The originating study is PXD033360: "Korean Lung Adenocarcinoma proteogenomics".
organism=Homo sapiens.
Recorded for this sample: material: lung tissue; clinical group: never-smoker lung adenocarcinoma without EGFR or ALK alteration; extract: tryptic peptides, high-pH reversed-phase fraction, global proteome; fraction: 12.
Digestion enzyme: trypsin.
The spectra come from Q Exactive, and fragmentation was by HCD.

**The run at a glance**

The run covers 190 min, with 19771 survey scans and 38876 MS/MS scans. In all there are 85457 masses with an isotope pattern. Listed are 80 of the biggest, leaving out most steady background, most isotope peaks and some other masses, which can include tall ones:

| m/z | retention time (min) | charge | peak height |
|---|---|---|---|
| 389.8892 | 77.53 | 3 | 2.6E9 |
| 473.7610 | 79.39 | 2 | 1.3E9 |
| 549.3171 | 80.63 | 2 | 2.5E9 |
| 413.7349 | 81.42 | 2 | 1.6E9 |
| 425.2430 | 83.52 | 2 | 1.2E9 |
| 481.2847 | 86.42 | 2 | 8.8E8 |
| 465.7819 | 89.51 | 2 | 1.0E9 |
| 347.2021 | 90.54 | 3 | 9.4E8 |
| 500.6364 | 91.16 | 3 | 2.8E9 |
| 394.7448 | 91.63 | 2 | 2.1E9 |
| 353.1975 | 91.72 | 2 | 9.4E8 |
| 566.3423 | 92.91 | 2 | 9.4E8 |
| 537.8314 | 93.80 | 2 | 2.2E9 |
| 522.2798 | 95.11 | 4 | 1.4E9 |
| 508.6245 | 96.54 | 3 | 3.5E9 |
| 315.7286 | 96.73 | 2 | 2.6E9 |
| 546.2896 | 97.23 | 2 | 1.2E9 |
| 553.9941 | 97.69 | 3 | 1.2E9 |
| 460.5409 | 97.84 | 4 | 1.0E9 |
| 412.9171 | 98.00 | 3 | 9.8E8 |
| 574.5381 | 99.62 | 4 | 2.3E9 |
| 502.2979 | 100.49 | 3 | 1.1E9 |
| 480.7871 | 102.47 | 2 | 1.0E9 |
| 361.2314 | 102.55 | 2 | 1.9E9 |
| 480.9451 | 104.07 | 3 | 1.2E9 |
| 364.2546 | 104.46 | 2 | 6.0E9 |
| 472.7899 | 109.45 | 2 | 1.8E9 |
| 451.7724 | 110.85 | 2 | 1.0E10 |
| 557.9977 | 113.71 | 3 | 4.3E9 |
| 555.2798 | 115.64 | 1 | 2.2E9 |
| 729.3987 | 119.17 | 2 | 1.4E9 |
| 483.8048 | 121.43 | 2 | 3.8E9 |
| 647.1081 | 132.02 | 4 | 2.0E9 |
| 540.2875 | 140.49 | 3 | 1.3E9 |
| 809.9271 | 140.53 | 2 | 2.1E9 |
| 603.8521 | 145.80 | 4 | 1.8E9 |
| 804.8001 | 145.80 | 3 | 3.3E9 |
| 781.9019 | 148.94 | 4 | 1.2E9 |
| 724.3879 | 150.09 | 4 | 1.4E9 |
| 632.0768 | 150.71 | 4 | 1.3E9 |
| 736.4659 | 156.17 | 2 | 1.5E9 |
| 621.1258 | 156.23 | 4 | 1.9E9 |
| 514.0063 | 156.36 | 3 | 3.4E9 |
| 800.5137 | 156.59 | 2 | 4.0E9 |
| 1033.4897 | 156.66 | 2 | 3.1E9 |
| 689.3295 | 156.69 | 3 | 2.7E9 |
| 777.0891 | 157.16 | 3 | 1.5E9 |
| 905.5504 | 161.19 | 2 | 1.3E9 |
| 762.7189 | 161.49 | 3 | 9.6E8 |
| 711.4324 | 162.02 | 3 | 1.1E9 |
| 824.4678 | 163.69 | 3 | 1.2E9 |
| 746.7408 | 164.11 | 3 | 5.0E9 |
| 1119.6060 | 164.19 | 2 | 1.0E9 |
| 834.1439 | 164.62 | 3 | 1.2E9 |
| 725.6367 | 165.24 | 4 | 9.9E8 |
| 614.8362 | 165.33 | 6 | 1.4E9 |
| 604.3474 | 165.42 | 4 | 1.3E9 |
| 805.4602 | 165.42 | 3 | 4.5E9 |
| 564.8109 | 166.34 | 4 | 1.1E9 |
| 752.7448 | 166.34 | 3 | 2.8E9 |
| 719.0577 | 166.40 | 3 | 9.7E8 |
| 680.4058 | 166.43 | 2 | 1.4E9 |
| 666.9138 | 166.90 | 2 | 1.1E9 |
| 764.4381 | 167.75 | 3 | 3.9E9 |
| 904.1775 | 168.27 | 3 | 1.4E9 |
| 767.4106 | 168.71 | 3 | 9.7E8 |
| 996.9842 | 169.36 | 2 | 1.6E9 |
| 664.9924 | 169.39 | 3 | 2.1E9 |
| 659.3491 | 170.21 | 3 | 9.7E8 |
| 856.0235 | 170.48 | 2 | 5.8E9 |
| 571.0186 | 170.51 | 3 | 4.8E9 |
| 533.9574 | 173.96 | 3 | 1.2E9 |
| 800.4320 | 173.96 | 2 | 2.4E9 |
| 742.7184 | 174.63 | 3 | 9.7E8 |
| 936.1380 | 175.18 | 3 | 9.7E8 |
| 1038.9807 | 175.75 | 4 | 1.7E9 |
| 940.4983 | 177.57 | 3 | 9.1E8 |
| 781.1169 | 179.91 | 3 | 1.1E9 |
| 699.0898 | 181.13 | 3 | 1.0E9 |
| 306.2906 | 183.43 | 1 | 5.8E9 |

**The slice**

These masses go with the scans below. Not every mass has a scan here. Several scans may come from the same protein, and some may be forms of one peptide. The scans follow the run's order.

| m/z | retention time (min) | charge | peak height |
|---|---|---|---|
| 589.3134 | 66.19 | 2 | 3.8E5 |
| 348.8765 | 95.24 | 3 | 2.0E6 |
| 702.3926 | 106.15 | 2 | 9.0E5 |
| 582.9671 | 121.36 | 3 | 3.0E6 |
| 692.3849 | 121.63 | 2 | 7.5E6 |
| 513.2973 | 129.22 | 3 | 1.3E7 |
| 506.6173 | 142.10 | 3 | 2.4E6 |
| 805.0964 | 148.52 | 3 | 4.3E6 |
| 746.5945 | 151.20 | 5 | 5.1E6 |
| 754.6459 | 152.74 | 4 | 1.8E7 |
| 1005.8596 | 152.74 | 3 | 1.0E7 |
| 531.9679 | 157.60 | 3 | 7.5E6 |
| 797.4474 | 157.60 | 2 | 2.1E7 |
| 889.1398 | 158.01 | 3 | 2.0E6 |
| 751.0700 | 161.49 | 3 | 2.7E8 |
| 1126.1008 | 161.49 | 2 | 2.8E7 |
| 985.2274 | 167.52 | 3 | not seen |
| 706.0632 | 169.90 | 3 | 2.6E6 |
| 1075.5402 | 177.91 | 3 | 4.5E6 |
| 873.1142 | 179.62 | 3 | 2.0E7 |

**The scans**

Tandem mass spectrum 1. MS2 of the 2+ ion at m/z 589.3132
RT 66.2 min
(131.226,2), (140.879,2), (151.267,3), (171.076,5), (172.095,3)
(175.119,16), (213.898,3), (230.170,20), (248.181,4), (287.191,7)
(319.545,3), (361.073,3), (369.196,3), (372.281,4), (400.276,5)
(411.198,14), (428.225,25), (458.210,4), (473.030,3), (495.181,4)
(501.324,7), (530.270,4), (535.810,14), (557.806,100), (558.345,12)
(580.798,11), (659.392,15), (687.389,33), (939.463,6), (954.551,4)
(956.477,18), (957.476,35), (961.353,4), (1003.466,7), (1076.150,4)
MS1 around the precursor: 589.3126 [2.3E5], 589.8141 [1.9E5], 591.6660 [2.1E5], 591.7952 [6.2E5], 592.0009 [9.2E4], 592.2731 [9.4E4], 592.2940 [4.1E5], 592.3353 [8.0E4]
Rank 1: unknown

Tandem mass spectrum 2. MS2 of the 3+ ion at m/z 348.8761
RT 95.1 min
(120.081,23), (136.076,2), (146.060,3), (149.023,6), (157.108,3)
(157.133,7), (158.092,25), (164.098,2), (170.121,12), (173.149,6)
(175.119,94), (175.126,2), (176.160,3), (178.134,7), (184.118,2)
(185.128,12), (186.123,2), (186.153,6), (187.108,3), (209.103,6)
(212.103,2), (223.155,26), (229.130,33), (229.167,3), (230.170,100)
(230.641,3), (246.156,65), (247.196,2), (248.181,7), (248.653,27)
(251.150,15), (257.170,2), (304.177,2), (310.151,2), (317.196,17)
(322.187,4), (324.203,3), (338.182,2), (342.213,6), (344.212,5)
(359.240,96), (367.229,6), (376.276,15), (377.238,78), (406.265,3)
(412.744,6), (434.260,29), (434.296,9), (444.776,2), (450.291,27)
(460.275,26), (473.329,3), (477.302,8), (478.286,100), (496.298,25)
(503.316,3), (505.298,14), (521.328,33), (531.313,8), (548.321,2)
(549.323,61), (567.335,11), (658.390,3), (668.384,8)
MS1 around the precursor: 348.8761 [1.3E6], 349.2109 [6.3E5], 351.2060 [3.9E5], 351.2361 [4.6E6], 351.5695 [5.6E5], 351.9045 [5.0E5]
Rank 1: [TMT6plex]-FTAHIAR
How sure: confident
Fragment annotation:
230.170	intact tag
478.286	b2
359.240	y3
175.119	y1
377.238	b1
246.156	y2
549.323	b3
229.130	y2-NH3
521.328	a3
450.291	a2
248.653	y4++
223.155	int. HI-CO
460.275	b2-H2O
158.092	y1-NH3
496.298	y4
120.081	imm(F)
251.150	int. HI
185.128	int. IA
567.335	y5
668.384	y6
531.313	b3-H2O
157.133	int. IA-CO
209.103	int. AH
342.213	y3-NH3
322.187	int. AHI
157.108	y1-H2O
310.151	int. TAH

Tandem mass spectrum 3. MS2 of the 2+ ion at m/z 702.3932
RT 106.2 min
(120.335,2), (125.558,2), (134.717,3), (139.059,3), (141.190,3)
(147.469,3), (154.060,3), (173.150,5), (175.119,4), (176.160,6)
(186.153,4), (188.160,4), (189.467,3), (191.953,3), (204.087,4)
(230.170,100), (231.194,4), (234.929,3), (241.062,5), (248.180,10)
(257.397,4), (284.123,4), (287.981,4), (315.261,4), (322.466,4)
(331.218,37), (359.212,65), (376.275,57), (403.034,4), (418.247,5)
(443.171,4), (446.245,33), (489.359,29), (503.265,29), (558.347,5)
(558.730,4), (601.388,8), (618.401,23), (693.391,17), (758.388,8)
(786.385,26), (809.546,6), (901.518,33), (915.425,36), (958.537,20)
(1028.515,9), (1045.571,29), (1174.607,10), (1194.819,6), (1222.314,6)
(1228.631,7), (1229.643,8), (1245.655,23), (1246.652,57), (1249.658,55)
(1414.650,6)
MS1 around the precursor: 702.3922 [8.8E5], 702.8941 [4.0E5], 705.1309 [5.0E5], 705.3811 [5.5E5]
Rank 1: [TMT6plex]-ESGPGEELK[TMT6plex]
How sure: confident
Fragment annotation:
230.170	intact tag
359.212	b1
376.275	y1
331.218	a1
915.425	b7
446.245	b2
901.518	y6
503.265	b3
489.359	y2
1045.571	y8
786.385	b6
618.401	y3
958.537	y7
693.391	parent-H2O++
1028.515	b8
758.388	a6
418.247	a2
284.123	int. PGE

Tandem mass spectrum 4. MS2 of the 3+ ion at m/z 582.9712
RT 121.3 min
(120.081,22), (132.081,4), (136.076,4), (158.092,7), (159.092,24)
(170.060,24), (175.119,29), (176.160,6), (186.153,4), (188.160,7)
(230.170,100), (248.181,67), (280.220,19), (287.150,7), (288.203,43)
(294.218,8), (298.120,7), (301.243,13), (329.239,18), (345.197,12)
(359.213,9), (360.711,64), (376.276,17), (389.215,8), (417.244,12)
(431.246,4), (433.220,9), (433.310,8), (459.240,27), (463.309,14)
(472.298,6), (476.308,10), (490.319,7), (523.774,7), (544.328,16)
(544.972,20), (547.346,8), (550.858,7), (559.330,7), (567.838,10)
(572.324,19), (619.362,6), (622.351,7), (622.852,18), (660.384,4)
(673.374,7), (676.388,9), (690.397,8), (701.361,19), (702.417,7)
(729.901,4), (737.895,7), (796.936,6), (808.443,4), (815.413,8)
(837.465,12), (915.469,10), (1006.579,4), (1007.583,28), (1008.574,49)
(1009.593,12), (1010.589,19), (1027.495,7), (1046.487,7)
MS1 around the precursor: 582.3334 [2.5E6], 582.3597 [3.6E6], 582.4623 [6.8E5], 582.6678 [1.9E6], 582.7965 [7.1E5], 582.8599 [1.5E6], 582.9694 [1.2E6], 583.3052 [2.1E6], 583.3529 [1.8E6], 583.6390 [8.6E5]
Rank 1: [TMT6plex]-DNLENPDFREIR
How sure: confident
Fragment annotation:
230.170	intact tag
360.711	y5++
288.203	y2
175.119	y1
459.240	b2
120.081	imm(F)
572.324	b3
701.361	b4
544.328	a3
417.244	y3
345.197	b1
915.469	y7-NH3
433.220	int. FRE
815.413	b5
158.092	y1-NH3
523.774	y8++
673.374	a4
1027.495	b7
431.246	a2

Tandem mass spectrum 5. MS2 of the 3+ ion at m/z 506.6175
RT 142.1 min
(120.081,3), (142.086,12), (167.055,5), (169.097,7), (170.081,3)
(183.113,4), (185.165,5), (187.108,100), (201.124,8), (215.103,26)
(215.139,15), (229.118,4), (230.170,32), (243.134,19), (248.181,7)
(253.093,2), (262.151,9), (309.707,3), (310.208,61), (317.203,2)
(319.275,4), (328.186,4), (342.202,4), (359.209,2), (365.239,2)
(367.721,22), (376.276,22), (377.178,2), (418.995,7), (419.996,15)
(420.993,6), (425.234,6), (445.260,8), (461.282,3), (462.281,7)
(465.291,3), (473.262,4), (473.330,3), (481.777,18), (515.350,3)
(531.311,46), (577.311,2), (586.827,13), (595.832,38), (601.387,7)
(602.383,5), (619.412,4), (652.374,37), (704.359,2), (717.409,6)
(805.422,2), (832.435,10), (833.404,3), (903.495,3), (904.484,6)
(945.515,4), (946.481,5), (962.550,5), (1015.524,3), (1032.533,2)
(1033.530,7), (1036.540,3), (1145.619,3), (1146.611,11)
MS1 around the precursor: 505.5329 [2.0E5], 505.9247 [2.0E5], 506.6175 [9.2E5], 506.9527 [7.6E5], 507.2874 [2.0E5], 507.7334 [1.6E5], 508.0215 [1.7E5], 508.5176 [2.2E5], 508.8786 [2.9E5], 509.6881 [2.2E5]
Rank 1: DVLEVLDDSRK[TMT6plex]
How sure: confident
Fragment annotation:
187.108	a2
310.208	y3++
531.311	y7++
595.832	y8++
652.374	y9++
230.170	intact tag
215.103	b2
367.721	y4++
376.276	y1
243.134	int. LE
481.777	y6++
215.139	int. LE-CO
586.827	y8-H2O++
832.435	y5-NH3
201.124	int. EV-CO
425.234	y5++
717.409	y4-NH3
602.383	y3-NH3
962.550	y6
328.186	b3
229.118	int. EV
945.515	y6-NH3
619.412	y3
342.202	int. VLE
473.262	y6-NH3++
515.350	y2-NH3
359.209	y4-NH3++

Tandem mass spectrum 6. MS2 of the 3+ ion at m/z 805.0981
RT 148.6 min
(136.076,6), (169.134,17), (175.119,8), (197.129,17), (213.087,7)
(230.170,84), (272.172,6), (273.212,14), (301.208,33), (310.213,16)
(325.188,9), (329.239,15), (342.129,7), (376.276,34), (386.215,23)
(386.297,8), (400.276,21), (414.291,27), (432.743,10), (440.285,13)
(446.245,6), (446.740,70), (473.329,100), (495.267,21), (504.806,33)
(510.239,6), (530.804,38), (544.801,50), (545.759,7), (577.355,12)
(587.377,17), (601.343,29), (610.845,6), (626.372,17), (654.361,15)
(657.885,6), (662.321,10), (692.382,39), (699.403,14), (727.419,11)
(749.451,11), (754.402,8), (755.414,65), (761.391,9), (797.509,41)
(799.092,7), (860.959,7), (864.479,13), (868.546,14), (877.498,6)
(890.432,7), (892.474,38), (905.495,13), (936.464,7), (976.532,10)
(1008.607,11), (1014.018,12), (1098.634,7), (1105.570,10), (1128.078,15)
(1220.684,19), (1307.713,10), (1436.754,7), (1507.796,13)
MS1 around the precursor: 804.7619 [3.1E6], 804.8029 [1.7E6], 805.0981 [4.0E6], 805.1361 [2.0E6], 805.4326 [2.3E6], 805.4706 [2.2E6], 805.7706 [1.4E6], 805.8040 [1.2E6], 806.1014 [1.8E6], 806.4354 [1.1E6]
Rank 1: [TMT6plex]-ALYDNVAESPDELSFRK[TMT6plex] via the M+1 peak
How sure: confident
Fragment annotation:
230.170	intact tag
692.382	b4
376.276	y1
301.208	b1
504.806	y6++
414.291	b2
1220.684	y8
654.361	y9++
273.212	a1
440.285	y5++
905.495	b6
1507.796	y11
577.355	b3
749.451	y4-NH3
1008.607	y6
1307.713	y9
1105.570	b8
976.532	b7
754.402	y11++
386.297	a2
799.092	parent-NH3+++
860.959	y13++
1436.754	y10
342.129	int. PDE
610.845	y8++
877.498	a6
136.076	imm(Y)

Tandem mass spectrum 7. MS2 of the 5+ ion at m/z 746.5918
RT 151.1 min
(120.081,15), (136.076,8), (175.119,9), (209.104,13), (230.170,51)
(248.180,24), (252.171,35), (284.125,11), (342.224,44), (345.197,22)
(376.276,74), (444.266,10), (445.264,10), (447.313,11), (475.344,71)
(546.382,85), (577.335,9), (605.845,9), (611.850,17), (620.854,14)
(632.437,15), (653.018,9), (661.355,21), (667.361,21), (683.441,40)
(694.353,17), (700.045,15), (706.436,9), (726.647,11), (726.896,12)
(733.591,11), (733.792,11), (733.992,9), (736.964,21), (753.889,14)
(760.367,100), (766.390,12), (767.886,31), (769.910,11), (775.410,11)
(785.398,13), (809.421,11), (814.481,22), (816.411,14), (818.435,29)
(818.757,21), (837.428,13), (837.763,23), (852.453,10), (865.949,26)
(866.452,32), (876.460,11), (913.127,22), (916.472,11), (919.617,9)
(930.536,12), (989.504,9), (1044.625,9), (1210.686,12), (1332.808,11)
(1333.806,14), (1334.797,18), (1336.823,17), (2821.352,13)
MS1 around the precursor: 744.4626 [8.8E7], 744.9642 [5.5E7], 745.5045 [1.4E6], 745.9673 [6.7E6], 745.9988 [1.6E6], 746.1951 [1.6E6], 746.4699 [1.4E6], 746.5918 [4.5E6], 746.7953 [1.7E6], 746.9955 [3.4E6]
Rank 1: [TMT6plex]-SQAEDVRVEGSFPVTM[Oxidation]LPGDGVGPELMHAVK[TMT6plex] via the M+2 peak
How sure: likely
Alternatives: [TMT6plex]-SQAEDVRVEGSFPVTMLP[Oxidation]GDGVGPELMHAVK[TMT6plex] via the M+2 peak [unlikely]
These differ only in where the modification sits.
Fragment annotation, taking the likeliest candidate:
760.367	b5
546.382	y3
376.276	y1
475.344	y2
230.170	intact tag
342.224	y4++
683.441	y4
866.452	b14++ isotope
767.886	b12++
818.435	y14++
865.949	b14++
814.481	y5
694.353	b11++
120.081	imm(F)
816.411	b13++
209.104	int. HA
1210.686	y9
769.910	y13++
916.472	b15++
284.125	int. GPE
445.264	b2
577.335	y8++
605.845	y9++

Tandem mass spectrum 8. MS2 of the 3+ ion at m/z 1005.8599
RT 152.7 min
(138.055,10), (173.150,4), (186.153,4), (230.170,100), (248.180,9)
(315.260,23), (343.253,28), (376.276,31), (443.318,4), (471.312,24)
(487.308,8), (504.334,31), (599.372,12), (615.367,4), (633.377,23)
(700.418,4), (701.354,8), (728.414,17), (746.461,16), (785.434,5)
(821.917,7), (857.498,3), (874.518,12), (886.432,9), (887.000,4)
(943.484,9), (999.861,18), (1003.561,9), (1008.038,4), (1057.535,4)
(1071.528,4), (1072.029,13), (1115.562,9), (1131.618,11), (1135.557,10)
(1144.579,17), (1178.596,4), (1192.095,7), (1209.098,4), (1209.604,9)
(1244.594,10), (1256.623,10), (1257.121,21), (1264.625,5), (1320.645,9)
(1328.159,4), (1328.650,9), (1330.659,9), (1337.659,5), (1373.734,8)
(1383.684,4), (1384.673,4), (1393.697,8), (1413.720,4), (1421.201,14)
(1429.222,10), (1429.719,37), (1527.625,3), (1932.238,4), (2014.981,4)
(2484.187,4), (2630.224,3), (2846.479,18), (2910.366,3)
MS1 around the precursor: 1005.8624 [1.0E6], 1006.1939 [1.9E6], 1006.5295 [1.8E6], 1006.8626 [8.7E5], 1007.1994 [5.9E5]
Rank 1: [TMT6plex]-LQQEGSENERIEELQEQLEQK[TMT6plex]
How sure: confident
Fragment annotation:
230.170	intact tag
376.276	y1
504.334	y2
343.253	b1
471.312	b2
633.377	y3
315.260	a1
1257.121	b19++ isotope
999.861	parent-H2O+++
1144.579	y17++
728.414	b4
746.461	y4
874.518	y5
599.372	b3
1131.618	y7
1135.557	b17++
1244.594	b9
1256.623	b19++
1003.561	y6
886.432	b13++
1320.645	b20++
1209.604	y18++ isotope
1328.650	y20-NH3++
1373.734	y9
487.308	y2-NH3
821.917	b12++
1192.095	b18++
785.434	b5
1264.625	y19-NH3++
1209.098	y18++
615.367	y3-H2O
1328.159	y20-H2O++
443.318	a2
1071.528	b16++
1008.038	y14++
700.418	a4
857.498	y5-NH3

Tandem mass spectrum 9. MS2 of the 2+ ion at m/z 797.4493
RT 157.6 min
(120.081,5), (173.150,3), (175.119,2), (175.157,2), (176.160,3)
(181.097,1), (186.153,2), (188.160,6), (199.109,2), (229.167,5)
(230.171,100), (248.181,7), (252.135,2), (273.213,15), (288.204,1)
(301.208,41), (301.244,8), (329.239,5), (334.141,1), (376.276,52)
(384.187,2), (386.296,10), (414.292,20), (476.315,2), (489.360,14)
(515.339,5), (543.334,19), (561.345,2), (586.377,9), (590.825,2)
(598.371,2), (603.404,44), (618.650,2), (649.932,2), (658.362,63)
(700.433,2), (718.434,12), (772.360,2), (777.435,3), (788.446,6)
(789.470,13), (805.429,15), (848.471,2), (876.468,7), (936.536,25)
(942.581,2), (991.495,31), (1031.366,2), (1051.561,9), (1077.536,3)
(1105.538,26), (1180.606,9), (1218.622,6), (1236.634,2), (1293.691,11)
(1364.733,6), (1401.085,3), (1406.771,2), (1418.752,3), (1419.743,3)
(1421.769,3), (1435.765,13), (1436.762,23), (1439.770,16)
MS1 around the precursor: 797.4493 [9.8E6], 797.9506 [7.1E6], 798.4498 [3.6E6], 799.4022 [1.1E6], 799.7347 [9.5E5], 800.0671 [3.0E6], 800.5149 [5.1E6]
Rank 1: [TMT6plex]-ALEDFADNIK[TMT6plex]
How sure: confident
Fragment annotation:
230.171	intact tag
658.362	b4
376.276	y1
603.404	y3
301.208	b1
991.495	b7
1105.538	b8
936.536	y6
414.292	b2
543.334	b3
273.213	a1
805.429	b5
489.360	y2
789.470	y5
718.434	y4
1293.691	y9
386.296	a2
1051.561	y7
586.377	y3-NH3
1180.606	y8
876.468	b6
1218.622	b9
788.446	parent-H2O++
120.081	imm(F)
515.339	a3
777.435	a5
1077.536	a8
848.471	a6
334.141	int. DFA

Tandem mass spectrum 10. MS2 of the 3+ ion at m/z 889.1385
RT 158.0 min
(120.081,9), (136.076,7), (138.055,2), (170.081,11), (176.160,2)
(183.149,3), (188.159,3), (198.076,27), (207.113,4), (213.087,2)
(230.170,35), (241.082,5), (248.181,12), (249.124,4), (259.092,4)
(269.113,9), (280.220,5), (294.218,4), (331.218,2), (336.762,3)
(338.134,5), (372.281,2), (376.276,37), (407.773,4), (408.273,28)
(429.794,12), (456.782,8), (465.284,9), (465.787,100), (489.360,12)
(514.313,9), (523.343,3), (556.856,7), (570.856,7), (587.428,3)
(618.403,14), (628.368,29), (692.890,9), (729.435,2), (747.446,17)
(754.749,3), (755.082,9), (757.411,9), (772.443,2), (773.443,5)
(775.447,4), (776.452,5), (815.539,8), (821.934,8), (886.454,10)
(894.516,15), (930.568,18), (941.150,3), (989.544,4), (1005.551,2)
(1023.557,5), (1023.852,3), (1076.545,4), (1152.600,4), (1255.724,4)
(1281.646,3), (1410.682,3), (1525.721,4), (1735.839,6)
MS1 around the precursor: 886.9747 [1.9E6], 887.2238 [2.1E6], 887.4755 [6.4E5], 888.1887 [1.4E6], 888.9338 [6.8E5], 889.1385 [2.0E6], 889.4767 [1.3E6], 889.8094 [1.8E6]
Rank 1: [TMT6plex]-K[TMT6plex]IDDPIDEEEEFEELK[TMT6plex]
How sure: confident
Fragment annotation:
465.787	b4++
376.276	y1
230.170	intact tag
628.368	b7++
408.273	b3++
930.568	b4
747.446	y4
894.516	y5
618.403	y3
489.360	y2
886.454	b11++
757.411	b9++
514.313	b5++
120.081	imm(F)
692.890	b8++
456.782	b4-H2O++
815.539	b3
821.934	b10++
570.856	b6++
1735.839	y12
1023.557	y6
241.082	int. EE-H2O
1525.721	y10
1152.600	y7
1255.724	b7
294.218	b1++
259.092	int. EE
587.428	b1
1410.682	y9
1281.646	y8
1005.551	y6-H2O
729.435	y4-H2O
213.087	int. DP

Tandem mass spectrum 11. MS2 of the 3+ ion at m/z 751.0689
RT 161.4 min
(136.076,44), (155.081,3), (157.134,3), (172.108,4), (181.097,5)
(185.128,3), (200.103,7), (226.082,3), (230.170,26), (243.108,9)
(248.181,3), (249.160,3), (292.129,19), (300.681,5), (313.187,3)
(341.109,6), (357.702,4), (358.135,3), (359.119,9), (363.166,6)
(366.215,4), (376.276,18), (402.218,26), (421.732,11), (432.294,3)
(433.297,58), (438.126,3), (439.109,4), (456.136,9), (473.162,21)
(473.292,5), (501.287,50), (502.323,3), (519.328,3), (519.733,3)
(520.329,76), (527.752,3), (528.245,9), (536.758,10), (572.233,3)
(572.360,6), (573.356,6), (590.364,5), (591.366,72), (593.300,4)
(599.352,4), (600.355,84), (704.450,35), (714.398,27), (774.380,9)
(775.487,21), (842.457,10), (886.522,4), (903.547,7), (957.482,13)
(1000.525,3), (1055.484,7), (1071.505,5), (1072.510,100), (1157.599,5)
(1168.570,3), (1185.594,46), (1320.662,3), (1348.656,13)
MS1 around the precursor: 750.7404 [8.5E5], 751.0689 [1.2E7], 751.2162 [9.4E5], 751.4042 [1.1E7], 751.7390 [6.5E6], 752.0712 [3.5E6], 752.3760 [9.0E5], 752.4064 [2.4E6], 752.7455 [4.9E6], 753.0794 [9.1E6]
Rank 1: [TMT6plex]-GDVVNQDDLYQALASGK[TMT6plex]
How sure: confident
Fragment annotation:
1072.510	b8
600.355	b4
520.329	y3
591.366	y4
433.297	y2
501.287	b3
1185.594	b9
136.076	imm(Y)
704.450	y5
714.398	b5
230.170	intact tag
402.218	b2
775.487	y6
473.162	int. NQDD
292.129	int. YQ
376.276	y1
1348.656	b10
957.482	b7
842.457	b6
359.119	int. QDD
243.108	int. NQ
903.547	y7
1055.484	b8-NH3
200.103	int. QA
363.166	int. YQA
573.356	y4-H2O
572.360	a4
1157.599	a9
473.292	a3
886.522	y7-NH3
172.108	int. QA-CO
1168.570	b9-NH3
1320.662	a10
157.134	int. AL-CO
185.128	int. AL
358.135	int. NQD
313.187	int. VVN
502.323	y3-H2O

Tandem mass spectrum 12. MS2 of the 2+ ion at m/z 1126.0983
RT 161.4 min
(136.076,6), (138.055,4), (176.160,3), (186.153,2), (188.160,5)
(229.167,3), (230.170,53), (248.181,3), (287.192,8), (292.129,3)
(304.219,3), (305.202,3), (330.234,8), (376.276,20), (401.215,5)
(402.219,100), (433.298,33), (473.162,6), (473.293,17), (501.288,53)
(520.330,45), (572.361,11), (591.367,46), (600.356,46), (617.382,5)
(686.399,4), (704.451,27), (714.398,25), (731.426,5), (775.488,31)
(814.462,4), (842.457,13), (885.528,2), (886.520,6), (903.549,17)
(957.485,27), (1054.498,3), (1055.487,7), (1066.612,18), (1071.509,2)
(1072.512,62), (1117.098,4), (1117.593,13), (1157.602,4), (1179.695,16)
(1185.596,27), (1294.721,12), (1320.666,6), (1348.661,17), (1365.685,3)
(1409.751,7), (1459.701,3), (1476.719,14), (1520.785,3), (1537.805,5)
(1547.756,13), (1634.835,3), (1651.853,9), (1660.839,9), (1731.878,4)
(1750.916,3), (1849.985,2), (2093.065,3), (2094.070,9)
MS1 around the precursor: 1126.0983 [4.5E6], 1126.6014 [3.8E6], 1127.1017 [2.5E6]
Same neutral mass as scan 11, in a different charge state and at about the same time. Recurring here: that scan's b10, y1, y2, y3, y4, y5, y6 and y7.
Rank 1: [TMT6plex]-GDVVNQDDLYQALASGK[TMT6plex]
How sure: confident
Fragment annotation:
402.219	b2
1072.512	b8
230.170	intact tag
501.288	b3
591.367	y4
600.356	b4
520.330	y3
433.298	y2
775.488	y6
1185.596	b9
957.485	b7
704.451	y5
714.398	b5
376.276	y1
1066.612	y8
903.549	y7
473.293	a3
1348.661	b10
1179.695	y9
1476.719	b11
1547.756	b12
842.457	b6
1117.593	parent-NH3++
1294.721	y10
572.361	a4
1651.853	y13
1660.839	b13
287.192	b1
1409.751	y11
1055.487	b8-NH3
136.076	imm(Y)
886.520	y7-NH3
1320.666	a10
473.162	int. NQDD
1537.805	y12
1157.602	a9
1117.098	parent-H2O++
814.462	a6
1731.878	b14
1750.916	y14
292.129	int. YQ
1459.701	b11-NH3
1520.785	y12-NH3
1634.835	y13-NH3
1054.498	b8-H2O
1849.985	y15

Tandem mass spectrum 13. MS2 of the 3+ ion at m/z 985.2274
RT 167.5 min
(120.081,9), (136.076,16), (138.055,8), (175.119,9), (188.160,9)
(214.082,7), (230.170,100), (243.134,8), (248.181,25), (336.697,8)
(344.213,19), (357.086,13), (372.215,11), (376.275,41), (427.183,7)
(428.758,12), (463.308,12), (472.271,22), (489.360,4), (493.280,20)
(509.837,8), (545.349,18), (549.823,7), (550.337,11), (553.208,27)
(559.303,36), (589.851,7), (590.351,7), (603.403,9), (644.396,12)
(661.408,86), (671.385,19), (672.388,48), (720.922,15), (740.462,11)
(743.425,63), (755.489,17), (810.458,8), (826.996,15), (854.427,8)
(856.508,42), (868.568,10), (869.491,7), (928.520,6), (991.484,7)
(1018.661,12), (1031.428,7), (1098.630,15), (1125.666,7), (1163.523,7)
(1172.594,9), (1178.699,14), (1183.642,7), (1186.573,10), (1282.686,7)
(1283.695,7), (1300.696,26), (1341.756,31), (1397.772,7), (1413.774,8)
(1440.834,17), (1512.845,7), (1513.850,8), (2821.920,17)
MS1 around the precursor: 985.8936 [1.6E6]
Rank 1: [TMT6plex]-NQSIAIELSDLVVYC[Carbamidomethyl]K[TMT6plex]PTSK[TMT6plex] via the M+1 peak
How sure: confident
Fragment annotation:
230.170	intact tag
661.408	y4
743.425	b5
672.388	b4
856.508	b6
376.275	y1
559.303	b3
1341.756	y7
1300.696	b10
472.271	b2
344.213	b1
671.385	y7++
1440.834	y8
136.076	imm(Y)
1098.630	b8
826.996	y10++
720.922	y8++
1178.699	y6
1018.661	y5
463.308	y2
644.396	a4
243.134	int. IE
1413.774	b11
509.837	y5++
1513.850	b12 isotope
1283.695	b10-H2O isotope
1512.845	b12
590.351	y6++ isotope
589.851	y6++
1282.686	b10-H2O

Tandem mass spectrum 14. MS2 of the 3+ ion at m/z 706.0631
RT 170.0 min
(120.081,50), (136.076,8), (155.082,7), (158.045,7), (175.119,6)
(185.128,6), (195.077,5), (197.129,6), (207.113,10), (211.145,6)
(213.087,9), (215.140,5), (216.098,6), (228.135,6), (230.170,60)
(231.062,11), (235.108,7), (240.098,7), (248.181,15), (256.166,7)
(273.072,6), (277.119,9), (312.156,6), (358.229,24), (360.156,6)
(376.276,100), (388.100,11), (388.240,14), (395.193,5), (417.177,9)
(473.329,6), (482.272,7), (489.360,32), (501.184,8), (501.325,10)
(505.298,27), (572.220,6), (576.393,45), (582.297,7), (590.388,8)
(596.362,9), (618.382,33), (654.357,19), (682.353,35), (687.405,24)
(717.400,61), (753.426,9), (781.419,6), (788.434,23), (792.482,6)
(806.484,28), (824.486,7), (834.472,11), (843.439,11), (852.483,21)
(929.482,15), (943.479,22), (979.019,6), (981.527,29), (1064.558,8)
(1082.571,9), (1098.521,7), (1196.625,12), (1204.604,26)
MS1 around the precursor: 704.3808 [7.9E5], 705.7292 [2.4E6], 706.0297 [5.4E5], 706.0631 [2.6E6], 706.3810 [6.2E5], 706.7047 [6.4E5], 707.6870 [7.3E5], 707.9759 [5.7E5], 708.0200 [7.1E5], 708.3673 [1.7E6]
Rank 1: [TMT6plex]-QFLSFETNLTESIK[TMT6plex] via the M+1 peak
How sure: confident
Fragment annotation:
376.276	y1
230.170	intact tag
120.081	imm(F)
576.393	y3
618.382	b3
489.360	y2
981.527	b6
806.484	y5
505.298	b2
358.229	b1
687.405	b4-H2O
852.483	b5
1196.625	b8
834.472	b5-H2O
207.113	int. SF-CO
277.119	int. FE
1082.571	b7
590.388	a3
1064.558	b7-H2O
824.486	a5
235.108	int. SF
197.129	int. LT-H2O
228.135	int. NL
216.098	int. TN
215.140	int. LT

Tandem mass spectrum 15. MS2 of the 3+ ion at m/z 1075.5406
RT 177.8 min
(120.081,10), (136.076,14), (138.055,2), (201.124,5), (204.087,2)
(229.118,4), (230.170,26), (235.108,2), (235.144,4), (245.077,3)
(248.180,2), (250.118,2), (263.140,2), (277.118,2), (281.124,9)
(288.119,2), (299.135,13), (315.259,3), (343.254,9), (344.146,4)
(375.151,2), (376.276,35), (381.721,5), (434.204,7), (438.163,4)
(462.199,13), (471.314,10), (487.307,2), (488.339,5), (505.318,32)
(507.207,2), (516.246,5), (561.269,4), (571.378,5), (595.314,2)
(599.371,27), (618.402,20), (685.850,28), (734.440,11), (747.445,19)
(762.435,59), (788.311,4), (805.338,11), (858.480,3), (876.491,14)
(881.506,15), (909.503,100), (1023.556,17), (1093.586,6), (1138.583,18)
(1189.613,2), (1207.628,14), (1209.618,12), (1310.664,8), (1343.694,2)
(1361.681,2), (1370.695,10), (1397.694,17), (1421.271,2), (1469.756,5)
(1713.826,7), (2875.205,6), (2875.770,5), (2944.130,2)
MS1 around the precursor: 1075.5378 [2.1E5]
Rank 1: [TMT6plex]-IQQYFPSNYVEDISTADFEELEK[TMT6plex] via the M+1 peak
How sure: confident
Fragment annotation:
909.503	b5
762.435	b4
376.276	y1
505.318	y2
599.371	b3
230.170	intact tag
618.402	y3
747.445	y4
1138.583	y7
1023.556	y6
1397.694	y10
881.506	a5
1207.628	b8
136.076	imm(Y)
876.491	y5
299.135	int. PSN
462.199	int. PSNY
1209.618	y8
734.440	a4
1370.695	b9
471.314	b2
120.081	imm(F)
343.254	b1
281.124	int. PSN-H2O
1310.664	y9
1713.826	b12
1093.586	b7
1469.756	b10
201.124	int. IS
571.378	a3
344.146	int. VED
561.269	int. PSNYV
235.144	int. YV-CO
229.118	int. VE
858.480	y5-H2O
315.259	a1
245.077	int. ED
487.307	y2-H2O
277.118	int. FE
1189.613	b8-H2O
375.151	int. STAD
263.140	int. YV
507.207	int. YVED
288.119	int. TAD

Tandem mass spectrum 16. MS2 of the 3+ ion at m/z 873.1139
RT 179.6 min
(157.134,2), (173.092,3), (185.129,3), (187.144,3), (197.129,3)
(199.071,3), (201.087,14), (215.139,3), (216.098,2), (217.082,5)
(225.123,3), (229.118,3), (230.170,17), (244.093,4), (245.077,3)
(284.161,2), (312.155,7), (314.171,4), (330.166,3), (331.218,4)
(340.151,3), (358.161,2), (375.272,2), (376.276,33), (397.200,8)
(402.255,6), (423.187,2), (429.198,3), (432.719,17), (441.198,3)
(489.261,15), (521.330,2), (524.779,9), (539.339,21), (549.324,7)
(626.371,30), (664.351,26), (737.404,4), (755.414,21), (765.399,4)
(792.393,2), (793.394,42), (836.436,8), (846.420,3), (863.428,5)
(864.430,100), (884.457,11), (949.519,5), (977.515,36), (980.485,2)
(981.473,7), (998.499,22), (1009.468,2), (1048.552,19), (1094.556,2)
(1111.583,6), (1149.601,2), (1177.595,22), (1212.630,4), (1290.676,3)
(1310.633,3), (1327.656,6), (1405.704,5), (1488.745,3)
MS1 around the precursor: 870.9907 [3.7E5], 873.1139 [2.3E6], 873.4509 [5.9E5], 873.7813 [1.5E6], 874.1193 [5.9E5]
Rank 1: [TMT6plex]-TAFDEAIAELDTLNEESYK[TMT6plex]
How sure: confident
Fragment annotation:
864.430	b6
793.394	b5
977.515	b7
376.276	y1
626.371	y3
664.351	b4
1177.595	b9
998.499	y6
755.414	y4
539.339	y2
1048.552	b8
230.170	intact tag
201.087	int. EA
884.457	y5
836.436	a6
549.324	b3
312.155	int. LDT-H2O
981.473	y6-NH3
1111.583	y7
402.255	b2
1327.656	y9
949.519	a7
217.082	int. DT
1405.704	b11
1212.630	y8
737.404	y4-H2O
314.171	int. EAI
765.399	a5
244.093	int. NE
331.218	b1
197.129	int. TL-H2O
429.198	int. DEAI
340.151	int. ELD-H2O
1310.633	y9-NH3
846.420	b6-H2O
185.129	int. AI
330.166	int. LDT
1290.676	b10
173.092	int. EA-CO
215.139	int. TL
229.118	int. LD
187.144	int. TL-CO
199.071	int. DT-H2O
1488.745	b12-H2O
245.077	int. DE
521.330	a3
980.485	y6-H2O
1094.556	y7-NH3
358.161	int. ELD
216.098	int. NE-CO
1149.601	a9
157.134	int. AI-CO

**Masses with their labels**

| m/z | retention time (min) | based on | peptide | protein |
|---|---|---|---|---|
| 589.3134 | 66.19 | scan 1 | unassigned | - |
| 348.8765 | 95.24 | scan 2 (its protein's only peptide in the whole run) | [TMT6plex]-FTAHIAR | ENPP3 (rests on one peptide) |
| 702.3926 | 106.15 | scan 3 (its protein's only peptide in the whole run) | [TMT6plex]-ESGPGEELK[TMT6plex] | BBS7 (rests on one peptide) |
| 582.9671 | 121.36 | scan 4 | [TMT6plex]-DNLENPDFREIR | PLCG2 |
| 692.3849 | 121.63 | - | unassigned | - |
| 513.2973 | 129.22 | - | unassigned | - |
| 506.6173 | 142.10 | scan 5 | DVLEVLDDSRK[TMT6plex] | EPS8L1 |
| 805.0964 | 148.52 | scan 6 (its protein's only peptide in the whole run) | [TMT6plex]-ALYDNVAESPDELSFRK[TMT6plex] via the M+1 peak | BCAR1 (rests on one peptide) |
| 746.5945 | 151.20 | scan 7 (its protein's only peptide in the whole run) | [TMT6plex]-SQAEDVRVEGSFPVTM[Oxidation]LPGDGVGPELMHAVK[TMT6plex] via the M+2 peak (site uncertain) | IDH3B (rests on one peptide) |
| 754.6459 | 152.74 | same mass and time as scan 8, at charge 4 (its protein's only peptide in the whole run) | [TMT6plex]-LQQEGSENERIEELQEQLEQK[TMT6plex] | HOOK1 (rests on one peptide) |
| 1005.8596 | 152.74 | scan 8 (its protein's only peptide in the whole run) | [TMT6plex]-LQQEGSENERIEELQEQLEQK[TMT6plex] | HOOK1 (rests on one peptide) |
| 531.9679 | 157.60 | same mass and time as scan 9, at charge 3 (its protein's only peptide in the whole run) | [TMT6plex]-ALEDFADNIK[TMT6plex] | EXOC7 (rests on one peptide) |
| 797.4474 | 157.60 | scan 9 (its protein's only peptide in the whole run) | [TMT6plex]-ALEDFADNIK[TMT6plex] | EXOC7 (rests on one peptide) |
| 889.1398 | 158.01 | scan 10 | [TMT6plex]-K[TMT6plex]IDDPIDEEEEFEELK[TMT6plex] | PHIP |
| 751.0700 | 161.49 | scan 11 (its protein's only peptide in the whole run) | [TMT6plex]-GDVVNQDDLYQALASGK[TMT6plex] | GRHPR (rests on one peptide) |
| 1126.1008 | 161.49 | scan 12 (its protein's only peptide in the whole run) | [TMT6plex]-GDVVNQDDLYQALASGK[TMT6plex] | GRHPR (rests on one peptide) |
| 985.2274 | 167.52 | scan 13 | [TMT6plex]-NQSIAIELSDLVVYC[Carbamidomethyl]K[TMT6plex]PTSK[TMT6plex] via the M+1 peak | PLCG2 |
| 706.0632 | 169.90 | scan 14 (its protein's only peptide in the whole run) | [TMT6plex]-QFLSFETNLTESIK[TMT6plex] via the M+1 peak | BBS7 (rests on one peptide) |
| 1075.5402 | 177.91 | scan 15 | [TMT6plex]-IQQYFPSNYVEDISTADFEELEK[TMT6plex] via the M+1 peak | PLCG2 |
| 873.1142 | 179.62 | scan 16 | [TMT6plex]-TAFDEAIAELDTLNEESYK[TMT6plex] | YWHAB |

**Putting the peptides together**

- Scans 3 and 14: 2 peptides of BBSome complex member BBS7 (BBS7, Q8IWZ6). These scans cover residues 99-112 and 325-333 of its 715 residues.
- Scans 4, 13 and 15: 3 peptides of 1-phosphatidylinositol 4,5-bisphosphate phosphodiesterase gamma-2 (PLCG2, P16885). These scans cover residues 815-837, 923-942 and 945-956 of its 1265 residues.